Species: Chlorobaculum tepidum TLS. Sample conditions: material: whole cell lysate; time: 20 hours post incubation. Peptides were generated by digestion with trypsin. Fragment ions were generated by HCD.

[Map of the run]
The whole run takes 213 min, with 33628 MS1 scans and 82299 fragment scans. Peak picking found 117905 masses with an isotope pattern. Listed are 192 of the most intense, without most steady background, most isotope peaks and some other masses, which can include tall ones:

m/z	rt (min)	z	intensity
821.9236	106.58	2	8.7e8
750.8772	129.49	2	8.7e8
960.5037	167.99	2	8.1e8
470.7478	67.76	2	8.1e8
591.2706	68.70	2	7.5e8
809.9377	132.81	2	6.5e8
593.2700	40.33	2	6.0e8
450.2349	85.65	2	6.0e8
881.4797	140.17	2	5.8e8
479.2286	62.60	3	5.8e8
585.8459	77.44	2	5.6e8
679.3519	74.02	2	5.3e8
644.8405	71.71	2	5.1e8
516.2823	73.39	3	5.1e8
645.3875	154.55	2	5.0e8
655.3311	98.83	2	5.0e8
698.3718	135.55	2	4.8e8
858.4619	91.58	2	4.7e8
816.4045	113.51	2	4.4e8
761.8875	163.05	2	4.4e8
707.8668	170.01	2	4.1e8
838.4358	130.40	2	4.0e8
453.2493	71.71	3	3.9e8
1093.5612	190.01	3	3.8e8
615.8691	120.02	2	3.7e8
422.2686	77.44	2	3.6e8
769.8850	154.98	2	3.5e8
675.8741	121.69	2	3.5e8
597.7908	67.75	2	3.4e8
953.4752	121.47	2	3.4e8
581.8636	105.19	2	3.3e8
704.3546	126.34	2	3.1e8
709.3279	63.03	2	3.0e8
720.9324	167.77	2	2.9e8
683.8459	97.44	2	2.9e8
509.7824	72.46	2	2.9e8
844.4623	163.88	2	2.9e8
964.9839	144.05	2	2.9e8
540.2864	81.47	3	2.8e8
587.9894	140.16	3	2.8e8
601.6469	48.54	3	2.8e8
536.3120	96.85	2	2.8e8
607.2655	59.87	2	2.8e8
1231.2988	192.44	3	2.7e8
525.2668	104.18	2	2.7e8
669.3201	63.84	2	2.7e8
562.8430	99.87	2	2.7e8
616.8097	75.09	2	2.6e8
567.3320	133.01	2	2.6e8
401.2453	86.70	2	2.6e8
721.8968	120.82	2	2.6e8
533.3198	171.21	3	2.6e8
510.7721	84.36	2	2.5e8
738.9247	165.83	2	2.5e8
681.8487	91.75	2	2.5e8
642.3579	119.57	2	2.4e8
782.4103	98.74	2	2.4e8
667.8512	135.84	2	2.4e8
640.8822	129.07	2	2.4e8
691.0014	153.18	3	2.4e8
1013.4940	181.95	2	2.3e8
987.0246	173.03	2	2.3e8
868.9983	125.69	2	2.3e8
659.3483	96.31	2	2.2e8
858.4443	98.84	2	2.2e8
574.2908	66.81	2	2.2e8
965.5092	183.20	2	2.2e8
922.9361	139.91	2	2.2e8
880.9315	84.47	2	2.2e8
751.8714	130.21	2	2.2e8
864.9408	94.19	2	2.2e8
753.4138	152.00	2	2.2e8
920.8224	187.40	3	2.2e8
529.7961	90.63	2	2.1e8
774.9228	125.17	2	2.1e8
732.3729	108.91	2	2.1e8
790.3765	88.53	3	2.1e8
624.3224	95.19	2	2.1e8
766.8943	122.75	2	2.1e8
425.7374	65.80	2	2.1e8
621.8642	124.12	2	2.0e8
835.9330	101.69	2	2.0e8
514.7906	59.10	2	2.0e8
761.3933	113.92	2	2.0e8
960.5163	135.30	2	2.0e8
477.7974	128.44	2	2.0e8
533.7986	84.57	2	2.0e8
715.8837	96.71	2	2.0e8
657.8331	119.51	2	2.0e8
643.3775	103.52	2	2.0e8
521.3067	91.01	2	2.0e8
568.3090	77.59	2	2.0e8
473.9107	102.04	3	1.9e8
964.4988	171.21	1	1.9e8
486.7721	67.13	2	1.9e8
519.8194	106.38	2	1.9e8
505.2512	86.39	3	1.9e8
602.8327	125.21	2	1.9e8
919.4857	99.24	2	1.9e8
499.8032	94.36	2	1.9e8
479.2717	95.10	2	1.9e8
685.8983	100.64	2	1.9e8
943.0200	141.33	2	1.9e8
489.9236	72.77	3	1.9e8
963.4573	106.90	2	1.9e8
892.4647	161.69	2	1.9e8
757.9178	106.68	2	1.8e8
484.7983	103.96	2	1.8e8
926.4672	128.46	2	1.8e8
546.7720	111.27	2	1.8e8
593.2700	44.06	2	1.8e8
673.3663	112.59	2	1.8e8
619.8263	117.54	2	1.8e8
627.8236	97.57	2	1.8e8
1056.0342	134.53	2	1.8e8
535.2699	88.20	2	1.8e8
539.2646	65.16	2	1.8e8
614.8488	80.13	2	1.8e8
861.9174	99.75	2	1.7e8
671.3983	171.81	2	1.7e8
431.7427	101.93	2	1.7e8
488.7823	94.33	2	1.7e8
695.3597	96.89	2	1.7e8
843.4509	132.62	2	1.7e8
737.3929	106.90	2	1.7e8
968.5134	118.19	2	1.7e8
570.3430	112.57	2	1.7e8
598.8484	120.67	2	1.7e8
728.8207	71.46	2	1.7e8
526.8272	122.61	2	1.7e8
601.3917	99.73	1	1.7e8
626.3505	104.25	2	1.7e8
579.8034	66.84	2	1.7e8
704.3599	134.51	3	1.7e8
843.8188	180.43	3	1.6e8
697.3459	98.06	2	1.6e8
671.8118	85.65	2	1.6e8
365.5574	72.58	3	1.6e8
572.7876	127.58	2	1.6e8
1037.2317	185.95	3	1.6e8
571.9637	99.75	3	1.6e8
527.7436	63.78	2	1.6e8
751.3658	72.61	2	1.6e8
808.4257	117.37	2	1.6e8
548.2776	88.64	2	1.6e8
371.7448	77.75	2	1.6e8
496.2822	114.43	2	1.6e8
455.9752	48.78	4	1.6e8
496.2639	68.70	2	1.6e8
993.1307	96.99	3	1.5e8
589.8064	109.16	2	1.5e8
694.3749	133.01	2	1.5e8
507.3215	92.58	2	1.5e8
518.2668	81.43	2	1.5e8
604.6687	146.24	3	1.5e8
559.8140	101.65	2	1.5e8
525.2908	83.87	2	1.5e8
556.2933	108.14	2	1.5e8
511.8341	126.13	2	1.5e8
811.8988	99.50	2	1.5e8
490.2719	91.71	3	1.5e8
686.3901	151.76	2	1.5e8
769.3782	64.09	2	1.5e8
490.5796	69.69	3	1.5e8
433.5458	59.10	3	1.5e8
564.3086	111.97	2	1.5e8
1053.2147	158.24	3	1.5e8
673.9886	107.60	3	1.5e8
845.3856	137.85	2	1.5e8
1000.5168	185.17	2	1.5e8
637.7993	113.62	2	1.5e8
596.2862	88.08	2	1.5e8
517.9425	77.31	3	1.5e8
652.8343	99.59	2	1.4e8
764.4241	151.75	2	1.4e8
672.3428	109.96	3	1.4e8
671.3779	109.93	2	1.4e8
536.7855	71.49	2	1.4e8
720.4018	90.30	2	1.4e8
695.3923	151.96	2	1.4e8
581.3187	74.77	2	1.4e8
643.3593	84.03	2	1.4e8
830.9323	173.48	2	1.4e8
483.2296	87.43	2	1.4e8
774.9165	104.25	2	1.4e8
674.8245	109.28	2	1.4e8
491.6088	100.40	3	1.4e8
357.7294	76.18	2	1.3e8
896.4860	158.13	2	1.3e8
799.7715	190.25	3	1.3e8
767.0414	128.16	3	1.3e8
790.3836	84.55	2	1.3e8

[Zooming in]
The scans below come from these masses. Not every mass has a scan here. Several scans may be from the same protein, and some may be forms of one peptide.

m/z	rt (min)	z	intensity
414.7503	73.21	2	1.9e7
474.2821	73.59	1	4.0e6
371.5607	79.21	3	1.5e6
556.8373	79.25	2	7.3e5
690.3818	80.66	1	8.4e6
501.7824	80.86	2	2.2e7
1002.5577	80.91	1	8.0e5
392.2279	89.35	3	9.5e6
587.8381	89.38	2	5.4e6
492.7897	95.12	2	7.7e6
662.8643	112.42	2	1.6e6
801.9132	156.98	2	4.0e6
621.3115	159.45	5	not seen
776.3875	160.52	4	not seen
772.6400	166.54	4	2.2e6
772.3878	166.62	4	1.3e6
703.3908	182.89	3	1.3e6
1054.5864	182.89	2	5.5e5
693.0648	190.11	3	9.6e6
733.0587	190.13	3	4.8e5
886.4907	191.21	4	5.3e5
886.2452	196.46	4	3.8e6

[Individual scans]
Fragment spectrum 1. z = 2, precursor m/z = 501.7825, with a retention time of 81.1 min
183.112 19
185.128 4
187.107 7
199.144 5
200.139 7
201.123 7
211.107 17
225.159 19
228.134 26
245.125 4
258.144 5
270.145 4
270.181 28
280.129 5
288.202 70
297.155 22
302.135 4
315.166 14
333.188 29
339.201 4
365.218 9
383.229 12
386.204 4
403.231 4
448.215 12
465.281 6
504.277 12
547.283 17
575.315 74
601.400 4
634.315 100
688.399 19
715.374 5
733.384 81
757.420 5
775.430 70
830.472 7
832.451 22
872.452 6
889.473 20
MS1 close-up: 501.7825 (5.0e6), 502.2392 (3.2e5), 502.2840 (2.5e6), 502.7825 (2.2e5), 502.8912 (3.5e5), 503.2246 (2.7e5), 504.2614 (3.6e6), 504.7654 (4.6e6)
Interpretation: LNSIATDLR, confident
Protein: Gamma-glutamyl phosphate reductase (proA, Q8KCE9)
Fragment annotation:
183.112 19 SI-H2O internal
185.128 4 IA internal
187.107 7 ?
199.144 5 ?
200.139 7 a2
201.123 7 SI internal
211.107 17 b2-NH3
225.159 19 ?
228.134 26 b2
245.125 4 ?
258.144 5 ?
270.145 4 ?
270.181 28 ?
280.129 5 ?
288.202 70 y2
297.155 22 b3-H2O
302.135 4 ?
315.166 14 b3
333.188 29 ?
339.201 4 ?
365.218 9 ?
383.229 12 ?
386.204 4 y3-NH3
403.231 4 y3
448.215 12 ?
465.281 6 ?
504.277 12 y4
547.283 17 ?
575.315 74 y5
601.400 4 ?
634.315 100 ?
688.399 19 y6
715.374 5 ?
733.384 81 ?
757.420 5 y7-H2O
775.430 70 y7
830.472 7 ?
832.451 22 ?
872.452 6 y8-NH3
889.473 20 y8

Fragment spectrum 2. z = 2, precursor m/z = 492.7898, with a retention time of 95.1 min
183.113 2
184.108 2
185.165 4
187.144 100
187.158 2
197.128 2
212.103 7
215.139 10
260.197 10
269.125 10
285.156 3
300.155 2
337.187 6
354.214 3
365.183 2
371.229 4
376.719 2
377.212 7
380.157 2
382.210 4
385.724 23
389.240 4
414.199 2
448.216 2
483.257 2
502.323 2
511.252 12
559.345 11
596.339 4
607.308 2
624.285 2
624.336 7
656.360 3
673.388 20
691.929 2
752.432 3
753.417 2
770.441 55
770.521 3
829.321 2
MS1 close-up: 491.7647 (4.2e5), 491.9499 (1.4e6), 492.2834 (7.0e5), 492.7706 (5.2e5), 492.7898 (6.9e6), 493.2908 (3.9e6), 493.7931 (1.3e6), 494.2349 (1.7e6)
Interpretation: TLPNGLELK, confident
Protein: Gamma-glutamyl phosphate reductase (proA, Q8KCE9)
Fragment annotation:
183.113 2 ?
184.108 2 PN-CO internal
185.165 4 ?
187.144 100 a2
187.158 2 ?
197.128 2 b2-H2O
212.103 7 PN internal
215.139 10 b2
260.197 10 y2
269.125 10 PNG internal
285.156 3 NGL internal
300.155 2 GLE internal
337.187 6 ?
354.214 3 ?
365.183 2 ?
371.229 4 y3-H2O
376.719 2 y7-H2O^2
377.212 7 y7-NH3^2
380.157 2 ?
382.210 4 LPNG internal
385.724 23 y7^2
389.240 4 y3
414.199 2 NGLE internal
448.216 2 ?
483.257 2 b5
502.323 2 y4
511.252 12 PNGLE internal
559.345 11 y5
596.339 4 b6
607.308 2 ?
624.285 2 ?
624.336 7 PNGLEL internal
656.360 3 y6-NH3
673.388 20 y6
691.929 2 ?
752.432 3 y7-H2O
753.417 2 y7-NH3
770.441 55 y7
770.521 3 ?
829.321 2 ?

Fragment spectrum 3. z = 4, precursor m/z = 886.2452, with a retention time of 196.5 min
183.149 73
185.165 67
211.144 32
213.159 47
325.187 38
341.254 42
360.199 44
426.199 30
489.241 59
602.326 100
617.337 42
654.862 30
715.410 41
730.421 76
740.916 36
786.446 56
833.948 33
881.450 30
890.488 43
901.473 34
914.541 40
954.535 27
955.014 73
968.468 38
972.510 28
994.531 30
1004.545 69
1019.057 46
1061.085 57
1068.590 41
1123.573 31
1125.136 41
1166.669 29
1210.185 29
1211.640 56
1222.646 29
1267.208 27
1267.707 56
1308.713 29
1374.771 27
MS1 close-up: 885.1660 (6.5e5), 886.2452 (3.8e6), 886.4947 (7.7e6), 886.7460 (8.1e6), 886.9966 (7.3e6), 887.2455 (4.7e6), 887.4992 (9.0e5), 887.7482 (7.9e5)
Interpretation: KIVPLNEETINGLLVELADRIPAAADAILEANR, confident
Protein: Gamma-glutamyl phosphate reductase (proA, Q8KCE9)
Fragment annotation:
183.149 73 ?
185.165 67 IV-CO internal
211.144 32 b4-NH3^2
213.159 47 IV internal
325.187 38 PLN internal
341.254 42 b3
360.199 44 y3
426.199 30 PAAAD internal
489.241 59 y4
602.326 100 y5
617.337 42 ?
654.862 30 b12^2
715.410 41 y6
730.421 76 ?
740.916 36 y14^2
786.446 56 y7
833.948 33 y16^2
881.450 30 ?
890.488 43 y17^2
901.473 34 y8
914.541 40 ?
954.535 27 ?
955.014 73 y18^2
968.468 38 ?
972.510 28 y9
994.531 30 ?
1004.545 69 y19^2
1019.057 46 ?
1061.085 57 y20^2
1068.590 41 ?
1123.573 31 ?
1125.136 41 ?
1166.669 29 ?
1210.185 29 ?
1211.640 56 y12
1222.646 29 ?
1267.208 27 ?
1267.707 56 ?
1308.713 29 b12
1374.771 27 ?

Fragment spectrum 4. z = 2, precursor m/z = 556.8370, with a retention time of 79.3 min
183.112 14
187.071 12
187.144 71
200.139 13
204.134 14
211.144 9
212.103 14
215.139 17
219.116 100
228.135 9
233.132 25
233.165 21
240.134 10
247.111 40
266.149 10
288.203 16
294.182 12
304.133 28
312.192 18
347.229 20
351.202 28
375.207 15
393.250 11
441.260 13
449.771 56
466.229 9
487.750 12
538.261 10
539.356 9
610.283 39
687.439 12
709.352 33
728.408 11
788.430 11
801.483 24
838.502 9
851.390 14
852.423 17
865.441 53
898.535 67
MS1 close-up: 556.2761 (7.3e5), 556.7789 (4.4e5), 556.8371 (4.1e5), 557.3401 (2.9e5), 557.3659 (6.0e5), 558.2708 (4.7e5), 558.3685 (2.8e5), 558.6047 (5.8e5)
Compared with scan 2, this peptide measures about 128.09 Da heavier. Recurring here: scan 2's b2. Moved by the same mass, divided by the ion's charge: scan 2's y5 to 687.439 (y6 here), y6 to 801.483 (y7 here), y7 to 898.535 (y8 here), y7^2 to 449.771 (y8^2 here).
Interpretation: TLPNGLELKK, probable
Protein: Gamma-glutamyl phosphate reductase (proA, Q8KCE9)
Fragment annotation:
183.112 14 ?
187.071 12 ?
187.144 71 a2
200.139 13 ?
204.134 14 ?
211.144 9 ?
212.103 14 ?
215.139 17 b2
219.116 100 ?
228.135 9 ?
233.132 25 ?
233.165 21 ?
240.134 10 ?
247.111 40 ?
266.149 10 ?
288.203 16 ?
294.182 12 b3-H2O
304.133 28 ?
312.192 18 b3
347.229 20 ?
351.202 28 ?
375.207 15 ?
393.250 11 ?
441.260 13 y8-NH3^2
449.771 56 y8^2
466.229 9 b5-NH3
487.750 12 ?
538.261 10 ?
539.356 9 ?
610.283 39 ?
687.439 12 y6
709.352 33 ?
728.408 11 ?
788.430 11 ?
801.483 24 y7
838.502 9 ?
851.390 14 ?
852.423 17 ?
865.441 53 ?
898.535 67 y8
Likely also present: M[Oxidation]VGVVGSDFGK (2+, m/z 556.28): y2 204.134, b2 247.111, b3 304.133, y3 351.202, y6 610.283, y7 709.352, y9 865.441

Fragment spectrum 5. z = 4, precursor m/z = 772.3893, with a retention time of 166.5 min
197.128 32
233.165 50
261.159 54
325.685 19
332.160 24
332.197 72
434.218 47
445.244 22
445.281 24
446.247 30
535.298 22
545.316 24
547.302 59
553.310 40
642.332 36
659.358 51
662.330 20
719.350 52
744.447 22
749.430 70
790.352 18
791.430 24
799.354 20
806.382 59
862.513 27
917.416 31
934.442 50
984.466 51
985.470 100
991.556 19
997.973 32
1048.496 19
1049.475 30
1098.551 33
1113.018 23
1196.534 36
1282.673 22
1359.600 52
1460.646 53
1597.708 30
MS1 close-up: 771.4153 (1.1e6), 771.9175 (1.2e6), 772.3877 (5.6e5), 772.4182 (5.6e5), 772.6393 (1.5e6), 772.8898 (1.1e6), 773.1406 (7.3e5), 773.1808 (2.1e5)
Interpretation: KHSTVPVIETGAGIVHTYFDQSGDLAMGR, confident
Protein: Gamma-glutamyl phosphate reductase (proA, Q8KCE9)
Fragment annotation:
197.128 32 VP internal
233.165 50 ?
261.159 54 ?
325.685 19 b6^2
332.160 24 ?
332.197 72 ?
434.218 47 y4
445.244 22 ?
445.281 24 ?
446.247 30 ?
535.298 22 b5-H2O
545.316 24 ?
547.302 59 y5
553.310 40 b5
642.332 36 ?
659.358 51 ?
662.330 20 y6
719.350 52 y7
744.447 22 ?
749.430 70 b7
790.352 18 y14-H2O^2
791.430 24 ?
799.354 20 y14^2
806.382 59 y8
862.513 27 b8
917.416 31 y9-NH3
934.442 50 y9
984.466 51 ?
985.470 100 ?
991.556 19 b9
997.973 32 y19^2
1048.496 19 y20^2
1049.475 30 y10
1098.551 33 ?
1113.018 23 y21^2
1196.534 36 y11
1282.673 22 ?
1359.600 52 y12
1460.646 53 y13
1597.708 30 y14

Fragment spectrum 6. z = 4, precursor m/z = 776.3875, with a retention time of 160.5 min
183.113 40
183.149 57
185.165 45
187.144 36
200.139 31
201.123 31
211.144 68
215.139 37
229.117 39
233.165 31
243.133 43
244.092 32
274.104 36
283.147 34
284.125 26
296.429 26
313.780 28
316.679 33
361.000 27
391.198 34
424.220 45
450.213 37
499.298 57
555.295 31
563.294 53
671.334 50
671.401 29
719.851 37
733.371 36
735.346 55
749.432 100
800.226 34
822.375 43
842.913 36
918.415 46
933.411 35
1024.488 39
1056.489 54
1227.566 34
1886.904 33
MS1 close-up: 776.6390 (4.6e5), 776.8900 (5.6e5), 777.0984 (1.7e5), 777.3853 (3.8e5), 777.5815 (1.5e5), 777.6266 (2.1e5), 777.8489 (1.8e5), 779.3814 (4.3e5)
Compared with scan 5, the neutral mass is about 15.99 Da heavier. The peaks in common include that scan's b7. Shifted by that mass, divided by the ion's charge: scan 5's y4 to 450.213, y5 to 563.294, y7 to 735.346, y8 to 822.375, y20^2 to 1056.489.
Interpretation: KHSTVPVIETGAGIVHTYFDQSGDLAM[Oxidation]GR, possible
Protein: Gamma-glutamyl phosphate reductase (proA, Q8KCE9), if the peptide is right
Fragment annotation:
183.113 40 ?
183.149 57 ?
185.165 45 ?
187.144 36 ?
200.139 31 ?
201.123 31 ?
211.144 68 ?
215.139 37 ?
229.117 39 ?
233.165 31 ?
243.133 43 ?
244.092 32 ?
274.104 36 ?
283.147 34 ?
284.125 26 ?
296.429 26 ?
313.780 28 ?
316.679 33 b6-H2O^2
361.000 27 ?
391.198 34 ?
424.220 45 ?
450.213 37 y4
499.298 57 y5-CH4SO
555.295 31 ?
563.294 53 y5
671.334 50 ?
671.401 29 ?
719.851 37 ?
733.371 36 ?
735.346 55 y7
749.432 100 b7
800.226 34 ?
822.375 43 y8
842.913 36 ?
918.415 46 ?
933.411 35 y9-NH3
1024.488 39 y20-CH4SO^2
1056.489 54 y20^2
1227.566 34 ?
1886.904 33 ?

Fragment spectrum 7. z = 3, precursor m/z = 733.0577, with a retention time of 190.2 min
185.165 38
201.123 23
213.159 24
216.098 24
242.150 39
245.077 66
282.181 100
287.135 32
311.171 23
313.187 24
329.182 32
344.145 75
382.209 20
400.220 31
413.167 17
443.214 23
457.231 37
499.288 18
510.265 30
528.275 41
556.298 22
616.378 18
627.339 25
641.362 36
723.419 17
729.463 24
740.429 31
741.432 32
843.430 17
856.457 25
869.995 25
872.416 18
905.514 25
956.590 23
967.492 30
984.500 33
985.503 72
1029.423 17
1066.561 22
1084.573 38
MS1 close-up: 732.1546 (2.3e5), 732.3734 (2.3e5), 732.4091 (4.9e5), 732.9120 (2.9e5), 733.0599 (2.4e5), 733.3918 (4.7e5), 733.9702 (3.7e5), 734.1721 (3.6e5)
Interpretation: no confident match

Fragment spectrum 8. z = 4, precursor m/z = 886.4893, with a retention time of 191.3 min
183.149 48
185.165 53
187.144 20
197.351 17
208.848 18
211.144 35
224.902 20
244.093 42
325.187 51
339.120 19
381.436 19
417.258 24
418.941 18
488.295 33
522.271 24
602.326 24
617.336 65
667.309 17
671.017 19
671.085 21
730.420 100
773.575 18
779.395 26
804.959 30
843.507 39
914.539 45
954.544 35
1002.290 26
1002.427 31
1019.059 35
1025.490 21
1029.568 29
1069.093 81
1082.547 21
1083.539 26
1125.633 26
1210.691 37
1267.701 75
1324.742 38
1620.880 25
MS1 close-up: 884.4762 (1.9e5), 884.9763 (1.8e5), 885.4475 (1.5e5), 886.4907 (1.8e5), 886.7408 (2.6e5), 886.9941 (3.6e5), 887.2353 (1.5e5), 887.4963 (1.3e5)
Interpretation: IVPLNEETIN[Deamidated]GLLVELADRIPAAADAILEANRK, unlikely
Protein: Gamma-glutamyl phosphate reductase (proA, Q8KCE9), if the peptide is right
Fragment annotation:
183.149 48 PL-CO internal
185.165 53 a2
187.144 20 ?
197.351 17 ?
208.848 18 ?
211.144 35 PL internal
224.902 20 ?
244.093 42 NE internal
325.187 51 PLN internal
339.120 19 ?
381.436 19 ?
417.258 24 y3
418.941 18 ?
488.295 33 y4
522.271 24 ?
602.326 24 ?
617.336 65 y5
667.309 17 ?
671.017 19 ?
671.085 21 ?
730.420 100 y6
773.575 18 ?
779.395 26 ?
804.959 30 y15^2
843.507 39 y7
914.539 45 y8
954.544 35 y18^2
1002.290 26 ?
1002.427 31 ?
1019.059 35 y19^2
1025.490 21 ?
1029.568 29 y9
1069.093 81 ?
1082.547 21 ?
1083.539 26 ?
1125.633 26 ?
1210.691 37 ?
1267.701 75 y24^2
1324.742 38 ?
1620.880 25 b31^2

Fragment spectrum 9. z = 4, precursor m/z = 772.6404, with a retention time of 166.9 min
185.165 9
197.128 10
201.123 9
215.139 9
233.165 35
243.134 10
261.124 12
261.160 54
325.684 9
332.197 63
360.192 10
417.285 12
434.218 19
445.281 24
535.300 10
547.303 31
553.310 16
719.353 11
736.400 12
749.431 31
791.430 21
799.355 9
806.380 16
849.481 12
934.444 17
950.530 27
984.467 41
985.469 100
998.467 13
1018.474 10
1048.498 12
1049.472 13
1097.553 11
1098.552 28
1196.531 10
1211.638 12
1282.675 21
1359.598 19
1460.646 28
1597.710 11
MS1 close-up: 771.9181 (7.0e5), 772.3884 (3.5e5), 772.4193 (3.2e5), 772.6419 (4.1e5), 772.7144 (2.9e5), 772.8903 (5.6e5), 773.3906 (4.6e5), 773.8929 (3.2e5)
Interpretation: KHSTVPVIETGAGIVHTYFDQSGDLAMGR selected as M+1, confident
Protein: Gamma-glutamyl phosphate reductase (proA, Q8KCE9)
Fragment annotation:
185.165 9 ?
197.128 10 ?
201.123 9 ?
215.139 9 ?
233.165 35 ?
243.134 10 ?
261.124 12 ?
261.160 54 ?
325.684 9 b6^2
332.197 63 ?
360.192 10 ?
417.285 12 ?
434.218 19 y4
445.281 24 ?
535.300 10 b5-H2O
547.303 31 y5
553.310 16 b5
719.353 11 y7
736.400 12 ?
749.431 31 b7
791.430 21 ?
799.355 9 y14^2
806.380 16 y8
849.481 12 ?
934.444 17 y9
950.530 27 ?
984.467 41 ?
985.469 100 ?
998.467 13 ?
1018.474 10 ?
1048.498 12 y20^2
1049.472 13 y10
1097.553 11 ?
1098.552 28 ?
1196.531 10 y11
1211.638 12 ?
1282.675 21 ?
1359.598 19 y12
1460.646 28 y13
1597.710 11 y14

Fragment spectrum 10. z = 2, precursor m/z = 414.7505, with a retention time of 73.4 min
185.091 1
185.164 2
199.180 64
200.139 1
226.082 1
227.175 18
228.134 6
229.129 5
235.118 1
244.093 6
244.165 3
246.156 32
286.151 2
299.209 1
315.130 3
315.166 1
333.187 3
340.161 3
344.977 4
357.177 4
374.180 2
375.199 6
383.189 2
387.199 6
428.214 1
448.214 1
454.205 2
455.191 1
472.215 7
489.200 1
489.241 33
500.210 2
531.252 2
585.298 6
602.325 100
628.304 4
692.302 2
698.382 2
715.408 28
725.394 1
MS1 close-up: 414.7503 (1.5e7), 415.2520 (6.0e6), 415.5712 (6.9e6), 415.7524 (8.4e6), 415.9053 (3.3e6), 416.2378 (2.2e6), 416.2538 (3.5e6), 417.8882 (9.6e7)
Interpretation: LLLNEAR, confident
Protein: Gamma-glutamyl phosphate reductase (proA, Q8KCE9)
Fragment annotation:
185.091 1 ?
185.164 2 ?
199.180 64 a2
200.139 1 LN-CO internal
226.082 1 NE-H2O internal
227.175 18 b2
228.134 6 LN internal
229.129 5 y2-NH3
235.118 1 ?
244.093 6 NE internal
244.165 3 ?
246.156 32 y2
286.151 2 ?
299.209 1 ?
315.130 3 NEA internal
315.166 1 ?
333.187 3 ?
340.161 3 ?
344.977 4 ?
357.177 4 LNE internal
374.180 2 ?
375.199 6 y3
383.189 2 ?
387.199 6 ?
428.214 1 LNEA internal
448.214 1 ?
454.205 2 ?
455.191 1 ?
472.215 7 y4-NH3
489.200 1 ?
489.241 33 y4
500.210 2 ?
531.252 2 ?
585.298 6 y5-NH3
602.325 100 y5
628.304 4 ?
692.302 2 ?
698.382 2 y6-NH3
715.408 28 y6
725.394 1 ?

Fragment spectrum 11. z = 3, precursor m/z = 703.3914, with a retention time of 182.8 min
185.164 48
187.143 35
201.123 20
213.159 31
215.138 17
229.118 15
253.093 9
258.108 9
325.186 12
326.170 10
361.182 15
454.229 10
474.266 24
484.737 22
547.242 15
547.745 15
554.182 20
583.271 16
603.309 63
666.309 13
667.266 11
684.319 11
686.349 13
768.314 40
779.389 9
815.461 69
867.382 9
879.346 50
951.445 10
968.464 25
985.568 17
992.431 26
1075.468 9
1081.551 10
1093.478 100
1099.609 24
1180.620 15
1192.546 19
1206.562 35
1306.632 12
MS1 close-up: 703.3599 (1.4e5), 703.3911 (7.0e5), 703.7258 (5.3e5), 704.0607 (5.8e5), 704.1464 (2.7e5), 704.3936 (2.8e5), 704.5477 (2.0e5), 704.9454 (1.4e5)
Interpretation: IVPLNEETINGLLVELADR, probable
Protein: Gamma-glutamyl phosphate reductase (proA, Q8KCE9)
Fragment annotation:
185.164 48 a2
187.143 35 ?
201.123 20 ?
213.159 31 b2
215.138 17 ?
229.118 15 ?
253.093 9 ?
258.108 9 ?
325.186 12 PLN internal
326.170 10 ?
361.182 15 y3
454.229 10 PLNE internal
474.266 24 y4
484.737 22 ?
547.242 15 ?
547.745 15 ?
554.182 20 ?
583.271 16 PLNEE internal
603.309 63 y5
666.309 13 ?
667.266 11 ?
684.319 11 PLNEET internal
686.349 13 ?
768.314 40 ?
779.389 9 ?
815.461 69 y7
867.382 9 ?
879.346 50 ?
951.445 10 ?
968.464 25 ?
985.568 17 y9
992.431 26 ?
1075.468 9 ?
1081.551 10 ?
1093.478 100 ?
1099.609 24 y10
1180.620 15 b11
1192.546 19 ?
1206.562 35 ?
1306.632 12 ?

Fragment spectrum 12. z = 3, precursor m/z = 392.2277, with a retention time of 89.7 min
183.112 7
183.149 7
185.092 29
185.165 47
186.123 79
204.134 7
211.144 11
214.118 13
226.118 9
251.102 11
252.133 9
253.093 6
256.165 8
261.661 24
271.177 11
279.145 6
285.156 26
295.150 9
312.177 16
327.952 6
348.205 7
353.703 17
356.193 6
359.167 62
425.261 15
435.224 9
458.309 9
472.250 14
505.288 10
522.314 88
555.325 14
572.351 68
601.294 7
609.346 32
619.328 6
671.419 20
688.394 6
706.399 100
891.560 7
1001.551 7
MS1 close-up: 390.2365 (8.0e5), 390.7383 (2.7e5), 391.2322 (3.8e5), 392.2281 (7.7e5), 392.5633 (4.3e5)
Interpretation: NVAALPSPLHR, confident
Protein: Gamma-glutamyl phosphate reductase (proA, Q8KCE9)
Fragment annotation:
183.112 7 ?
183.149 7 LP-CO internal
185.092 29 PS internal
185.165 47 ?
186.123 79 a2
204.134 7 ?
211.144 11 LP internal
214.118 13 b2
226.118 9 ?
251.102 11 ?
252.133 9 ?
253.093 6 ?
256.165 8 AAL internal
261.661 24 y4^2
271.177 11 ?
279.145 6 ?
285.156 26 b3
295.150 9 y2-NH3
312.177 16 y2
327.952 6 ?
348.205 7 PLH internal
353.703 17 y6^2
356.193 6 b4
359.167 62 ?
425.261 15 y3
435.224 9 ?
458.309 9 ?
472.250 14 ?
505.288 10 y4-NH3
522.314 88 y4
555.325 14 ?
572.351 68 ?
601.294 7 ?
609.346 32 y5
619.328 6 ?
671.419 20 ?
688.394 6 y6-H2O
706.399 100 y6
891.560 7 ?
1001.551 7 ?

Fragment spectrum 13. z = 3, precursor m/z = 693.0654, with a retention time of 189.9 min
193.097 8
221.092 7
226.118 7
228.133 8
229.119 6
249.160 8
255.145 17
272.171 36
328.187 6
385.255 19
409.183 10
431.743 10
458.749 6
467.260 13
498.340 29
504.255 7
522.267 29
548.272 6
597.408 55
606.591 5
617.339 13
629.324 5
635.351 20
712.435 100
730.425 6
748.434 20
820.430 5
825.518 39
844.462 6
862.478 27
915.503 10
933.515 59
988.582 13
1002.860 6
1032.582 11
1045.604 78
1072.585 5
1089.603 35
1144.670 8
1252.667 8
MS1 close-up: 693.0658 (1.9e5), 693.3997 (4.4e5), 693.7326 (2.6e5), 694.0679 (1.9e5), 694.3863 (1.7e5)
Interpretation: EAAHILLNAVGYIDVIIPR, confident
Protein: Gamma-glutamyl phosphate reductase (proA, Q8KCE9)
Fragment annotation:
193.097 8 GY-CO internal
221.092 7 GY internal
226.118 7 ?
228.133 8 LN internal
229.119 6 ID internal
249.160 8 ?
255.145 17 y2-NH3
272.171 36 y2
328.187 6 IDV internal
385.255 19 y3
409.183 10 b4
431.743 10 b8^2
458.749 6 b9-NH3^2
467.260 13 b9^2
498.340 29 y4
504.255 7 b5-H2O
522.267 29 b5
548.272 6 ?
597.408 55 y5
606.591 5 ?
617.339 13 b6-H2O
629.324 5 ?
635.351 20 b6
712.435 100 y6
730.425 6 b7-H2O
748.434 20 b7
820.430 5 ?
825.518 39 y7
844.462 6 b8-H2O
862.478 27 b8
915.503 10 b9-H2O
933.515 59 b9
988.582 13 y8
1002.860 6 ?
1032.582 11 b10
1045.604 78 y9
1072.585 5 b11-NH3
1089.603 35 b11
1144.670 8 y10
1252.667 8 b12

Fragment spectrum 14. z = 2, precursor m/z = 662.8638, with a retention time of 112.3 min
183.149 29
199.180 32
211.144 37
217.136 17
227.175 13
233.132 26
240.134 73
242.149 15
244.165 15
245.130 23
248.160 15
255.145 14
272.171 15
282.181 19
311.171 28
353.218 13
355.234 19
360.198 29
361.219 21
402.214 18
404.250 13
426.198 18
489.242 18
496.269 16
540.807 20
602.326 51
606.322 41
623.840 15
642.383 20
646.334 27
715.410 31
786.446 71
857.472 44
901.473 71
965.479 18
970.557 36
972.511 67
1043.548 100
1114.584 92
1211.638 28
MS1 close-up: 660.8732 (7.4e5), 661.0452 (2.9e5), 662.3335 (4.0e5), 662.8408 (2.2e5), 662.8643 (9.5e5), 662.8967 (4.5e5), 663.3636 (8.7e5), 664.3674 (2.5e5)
Relative to scan 3, this peptide measures about 2217.24 Da lighter. The peaks in common include scan 3's y3, y4, y5, y6, y7, y8, y9 and y12.
Interpretation: IPAAADAILEANR, confident
Protein: Gamma-glutamyl phosphate reductase (proA, Q8KCE9)
Fragment annotation:
183.149 29 a2
199.180 32 ?
211.144 37 b2
217.136 17 ?
227.175 13 ?
233.132 26 ?
240.134 73 PAA internal
242.149 15 ?
244.165 15 ?
245.130 23 ?
248.160 15 ?
255.145 14 ?
272.171 15 ?
282.181 19 b3
311.171 28 PAAA internal
353.218 13 b4
355.234 19 ?
360.198 29 y3
361.219 21 ?
402.214 18 ?
404.250 13 ?
426.198 18 PAAAD internal
489.242 18 y4
496.269 16 ?
540.807 20 ?
602.326 51 y5
606.322 41 y12^2
623.840 15 ?
642.383 20 ?
646.334 27 ?
715.410 31 y6
786.446 71 y7
857.472 44 ?
901.473 71 y8
965.479 18 ?
970.557 36 ?
972.511 67 y9
1043.548 100 y10
1114.584 92 y11
1211.638 28 y12
Likely also present: IIQLGGTPLTSPK (2+, m/z 662.90): b2 227.175, y2 244.165, b3 355.234, y6 642.383, y9 857.472, y10 970.557

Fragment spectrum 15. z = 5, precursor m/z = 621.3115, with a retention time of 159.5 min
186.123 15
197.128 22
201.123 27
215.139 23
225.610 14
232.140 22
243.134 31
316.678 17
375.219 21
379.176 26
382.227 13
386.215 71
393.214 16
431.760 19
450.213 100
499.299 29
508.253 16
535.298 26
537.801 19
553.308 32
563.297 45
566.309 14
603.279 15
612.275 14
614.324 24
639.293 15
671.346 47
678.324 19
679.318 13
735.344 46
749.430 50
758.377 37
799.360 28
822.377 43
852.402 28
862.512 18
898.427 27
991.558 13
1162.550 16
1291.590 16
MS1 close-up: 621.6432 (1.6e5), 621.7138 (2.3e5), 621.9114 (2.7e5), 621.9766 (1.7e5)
Relative to scan 5, this peptide measures about 15.99 Da heavier. Shared peaks include that scan's b5, b7, b8 and b9. Moved by the same mass: that scan's y4 to 450.213, y5 to 563.297, y6 to 678.324, y7 to 735.344, y8 to 822.377.
Interpretation: KHSTVPVIETGAGIVHTYFDQSGDLAM[Oxidation]GR, probable
Protein: Gamma-glutamyl phosphate reductase (proA, Q8KCE9)
Fragment annotation:
186.123 15 ?
197.128 22 VP internal
201.123 27 TV internal
215.139 23 IE-CO internal
225.610 14 y4^2
232.140 22 y2
243.134 31 IE internal
316.678 17 b6-H2O^2
375.219 21 b7^2
379.176 26 y3
382.227 13 ?
386.215 71 y4-CH4SO
393.214 16 ?
431.760 19 b8^2
450.213 100 y4
499.299 29 y5-CH4SO
508.253 16 ?
535.298 26 b5-H2O
537.801 19 b10-H2O^2
553.308 32 b5
563.297 45 y5
566.309 14 b11-H2O^2
603.279 15 ?
612.275 14 ?
614.324 24 y6-CH4SO
639.293 15 ?
671.346 47 y7-CH4SO
678.324 19 y6
679.318 13 ?
735.344 46 y7
749.430 50 b7
758.377 37 y8-CH4SO
799.360 28 ?
822.377 43 y8
852.402 28 ?
862.512 18 b8
898.427 27 ?
991.558 13 b9
1162.550 16 ?
1291.590 16 ?

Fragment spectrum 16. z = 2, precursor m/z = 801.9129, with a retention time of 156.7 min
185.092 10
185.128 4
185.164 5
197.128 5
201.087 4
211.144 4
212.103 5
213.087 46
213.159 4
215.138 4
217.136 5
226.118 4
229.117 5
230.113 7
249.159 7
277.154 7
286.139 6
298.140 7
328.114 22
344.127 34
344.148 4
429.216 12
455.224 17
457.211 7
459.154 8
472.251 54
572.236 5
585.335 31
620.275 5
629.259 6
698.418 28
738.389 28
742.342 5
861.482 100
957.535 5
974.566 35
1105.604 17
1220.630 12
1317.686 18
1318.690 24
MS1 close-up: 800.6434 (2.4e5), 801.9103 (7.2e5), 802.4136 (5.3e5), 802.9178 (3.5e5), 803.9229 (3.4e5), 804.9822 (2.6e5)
Interpretation: GLDPDMIYLLPAER, confident
Protein: Gamma-glutamyl phosphate reductase (proA, Q8KCE9)
Fragment annotation:
185.092 10 DP-CO internal
185.128 4 ?
185.164 5 ?
197.128 5 ?
201.087 4 AE internal
211.144 4 LP internal
212.103 5 ?
213.087 46 DP internal
213.159 4 ?
215.138 4 ?
217.136 5 ?
226.118 4 ?
229.117 5 LD internal
230.113 7 ?
249.159 7 IY-CO internal
277.154 7 IY internal
286.139 6 b3
298.140 7 PAE internal
328.114 22 DPD internal
344.127 34 PDM internal
344.148 4 ?
429.216 12 ?
455.224 17 y4-NH3
457.211 7 PDMI internal
459.154 8 DPDM internal
472.251 54 y4
572.236 5 ?
585.335 31 y5
620.275 5 PDMIY internal
629.259 6 b6
698.418 28 y6
738.389 28 ?
742.342 5 b7
861.482 100 y7
957.535 5 y8-NH3
974.566 35 y8
1105.604 17 y9
1220.630 12 y10
1317.686 18 y11
1318.690 24 y11 isotope

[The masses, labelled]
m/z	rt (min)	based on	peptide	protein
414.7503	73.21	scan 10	LLLNEAR	proA
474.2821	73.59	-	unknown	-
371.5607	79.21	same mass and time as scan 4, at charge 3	TLPNGLELKK	proA
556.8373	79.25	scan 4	TLPNGLELKK	proA
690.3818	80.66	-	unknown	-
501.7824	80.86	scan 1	LNSIATDLR	proA
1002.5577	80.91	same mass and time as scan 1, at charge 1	LNSIATDLR	proA
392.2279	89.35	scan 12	NVAALPSPLHR	proA
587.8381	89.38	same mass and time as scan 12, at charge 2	NVAALPSPLHR	proA
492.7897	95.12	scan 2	TLPNGLELK	proA
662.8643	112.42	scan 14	IPAAADAILEANR	proA
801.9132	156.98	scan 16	GLDPDMIYLLPAER	proA
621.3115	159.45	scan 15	KHSTVPVIETGAGIVHTYFDQSGDLAM[Oxidation]GR	proA
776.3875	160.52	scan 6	KHSTVPVIETGAGIVHTYFDQSGDLAM[Oxidation]GR (uncertain)	proA, if the peptide is right
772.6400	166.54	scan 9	KHSTVPVIETGAGIVHTYFDQSGDLAMGR selected as M+1	proA
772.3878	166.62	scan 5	KHSTVPVIETGAGIVHTYFDQSGDLAMGR	proA
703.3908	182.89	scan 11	IVPLNEETINGLLVELADR	proA
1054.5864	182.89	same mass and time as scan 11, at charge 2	IVPLNEETINGLLVELADR	proA
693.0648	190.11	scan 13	EAAHILLNAVGYIDVIIPR	proA
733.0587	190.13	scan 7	unknown	-
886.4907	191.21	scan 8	IVPLNEETIN[Deamidated]GLLVELADRIPAAADAILEANRK (only a guess)	proA, if the peptide is right
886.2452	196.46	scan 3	KIVPLNEETINGLLVELADRIPAAADAILEANR	proA

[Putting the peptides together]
- Scans 1, 2, 3, 4, 5, 9, 10, 11, 12, 13, 14, 15 and 16: 11 peptides of Gamma-glutamyl phosphate reductase (proA, Q8KCE9). These scans cover residues 20-52, 68-94, 100-109, 169-201 and 212-240 of its 420 residues. Scans 6 and 8 may belong here too.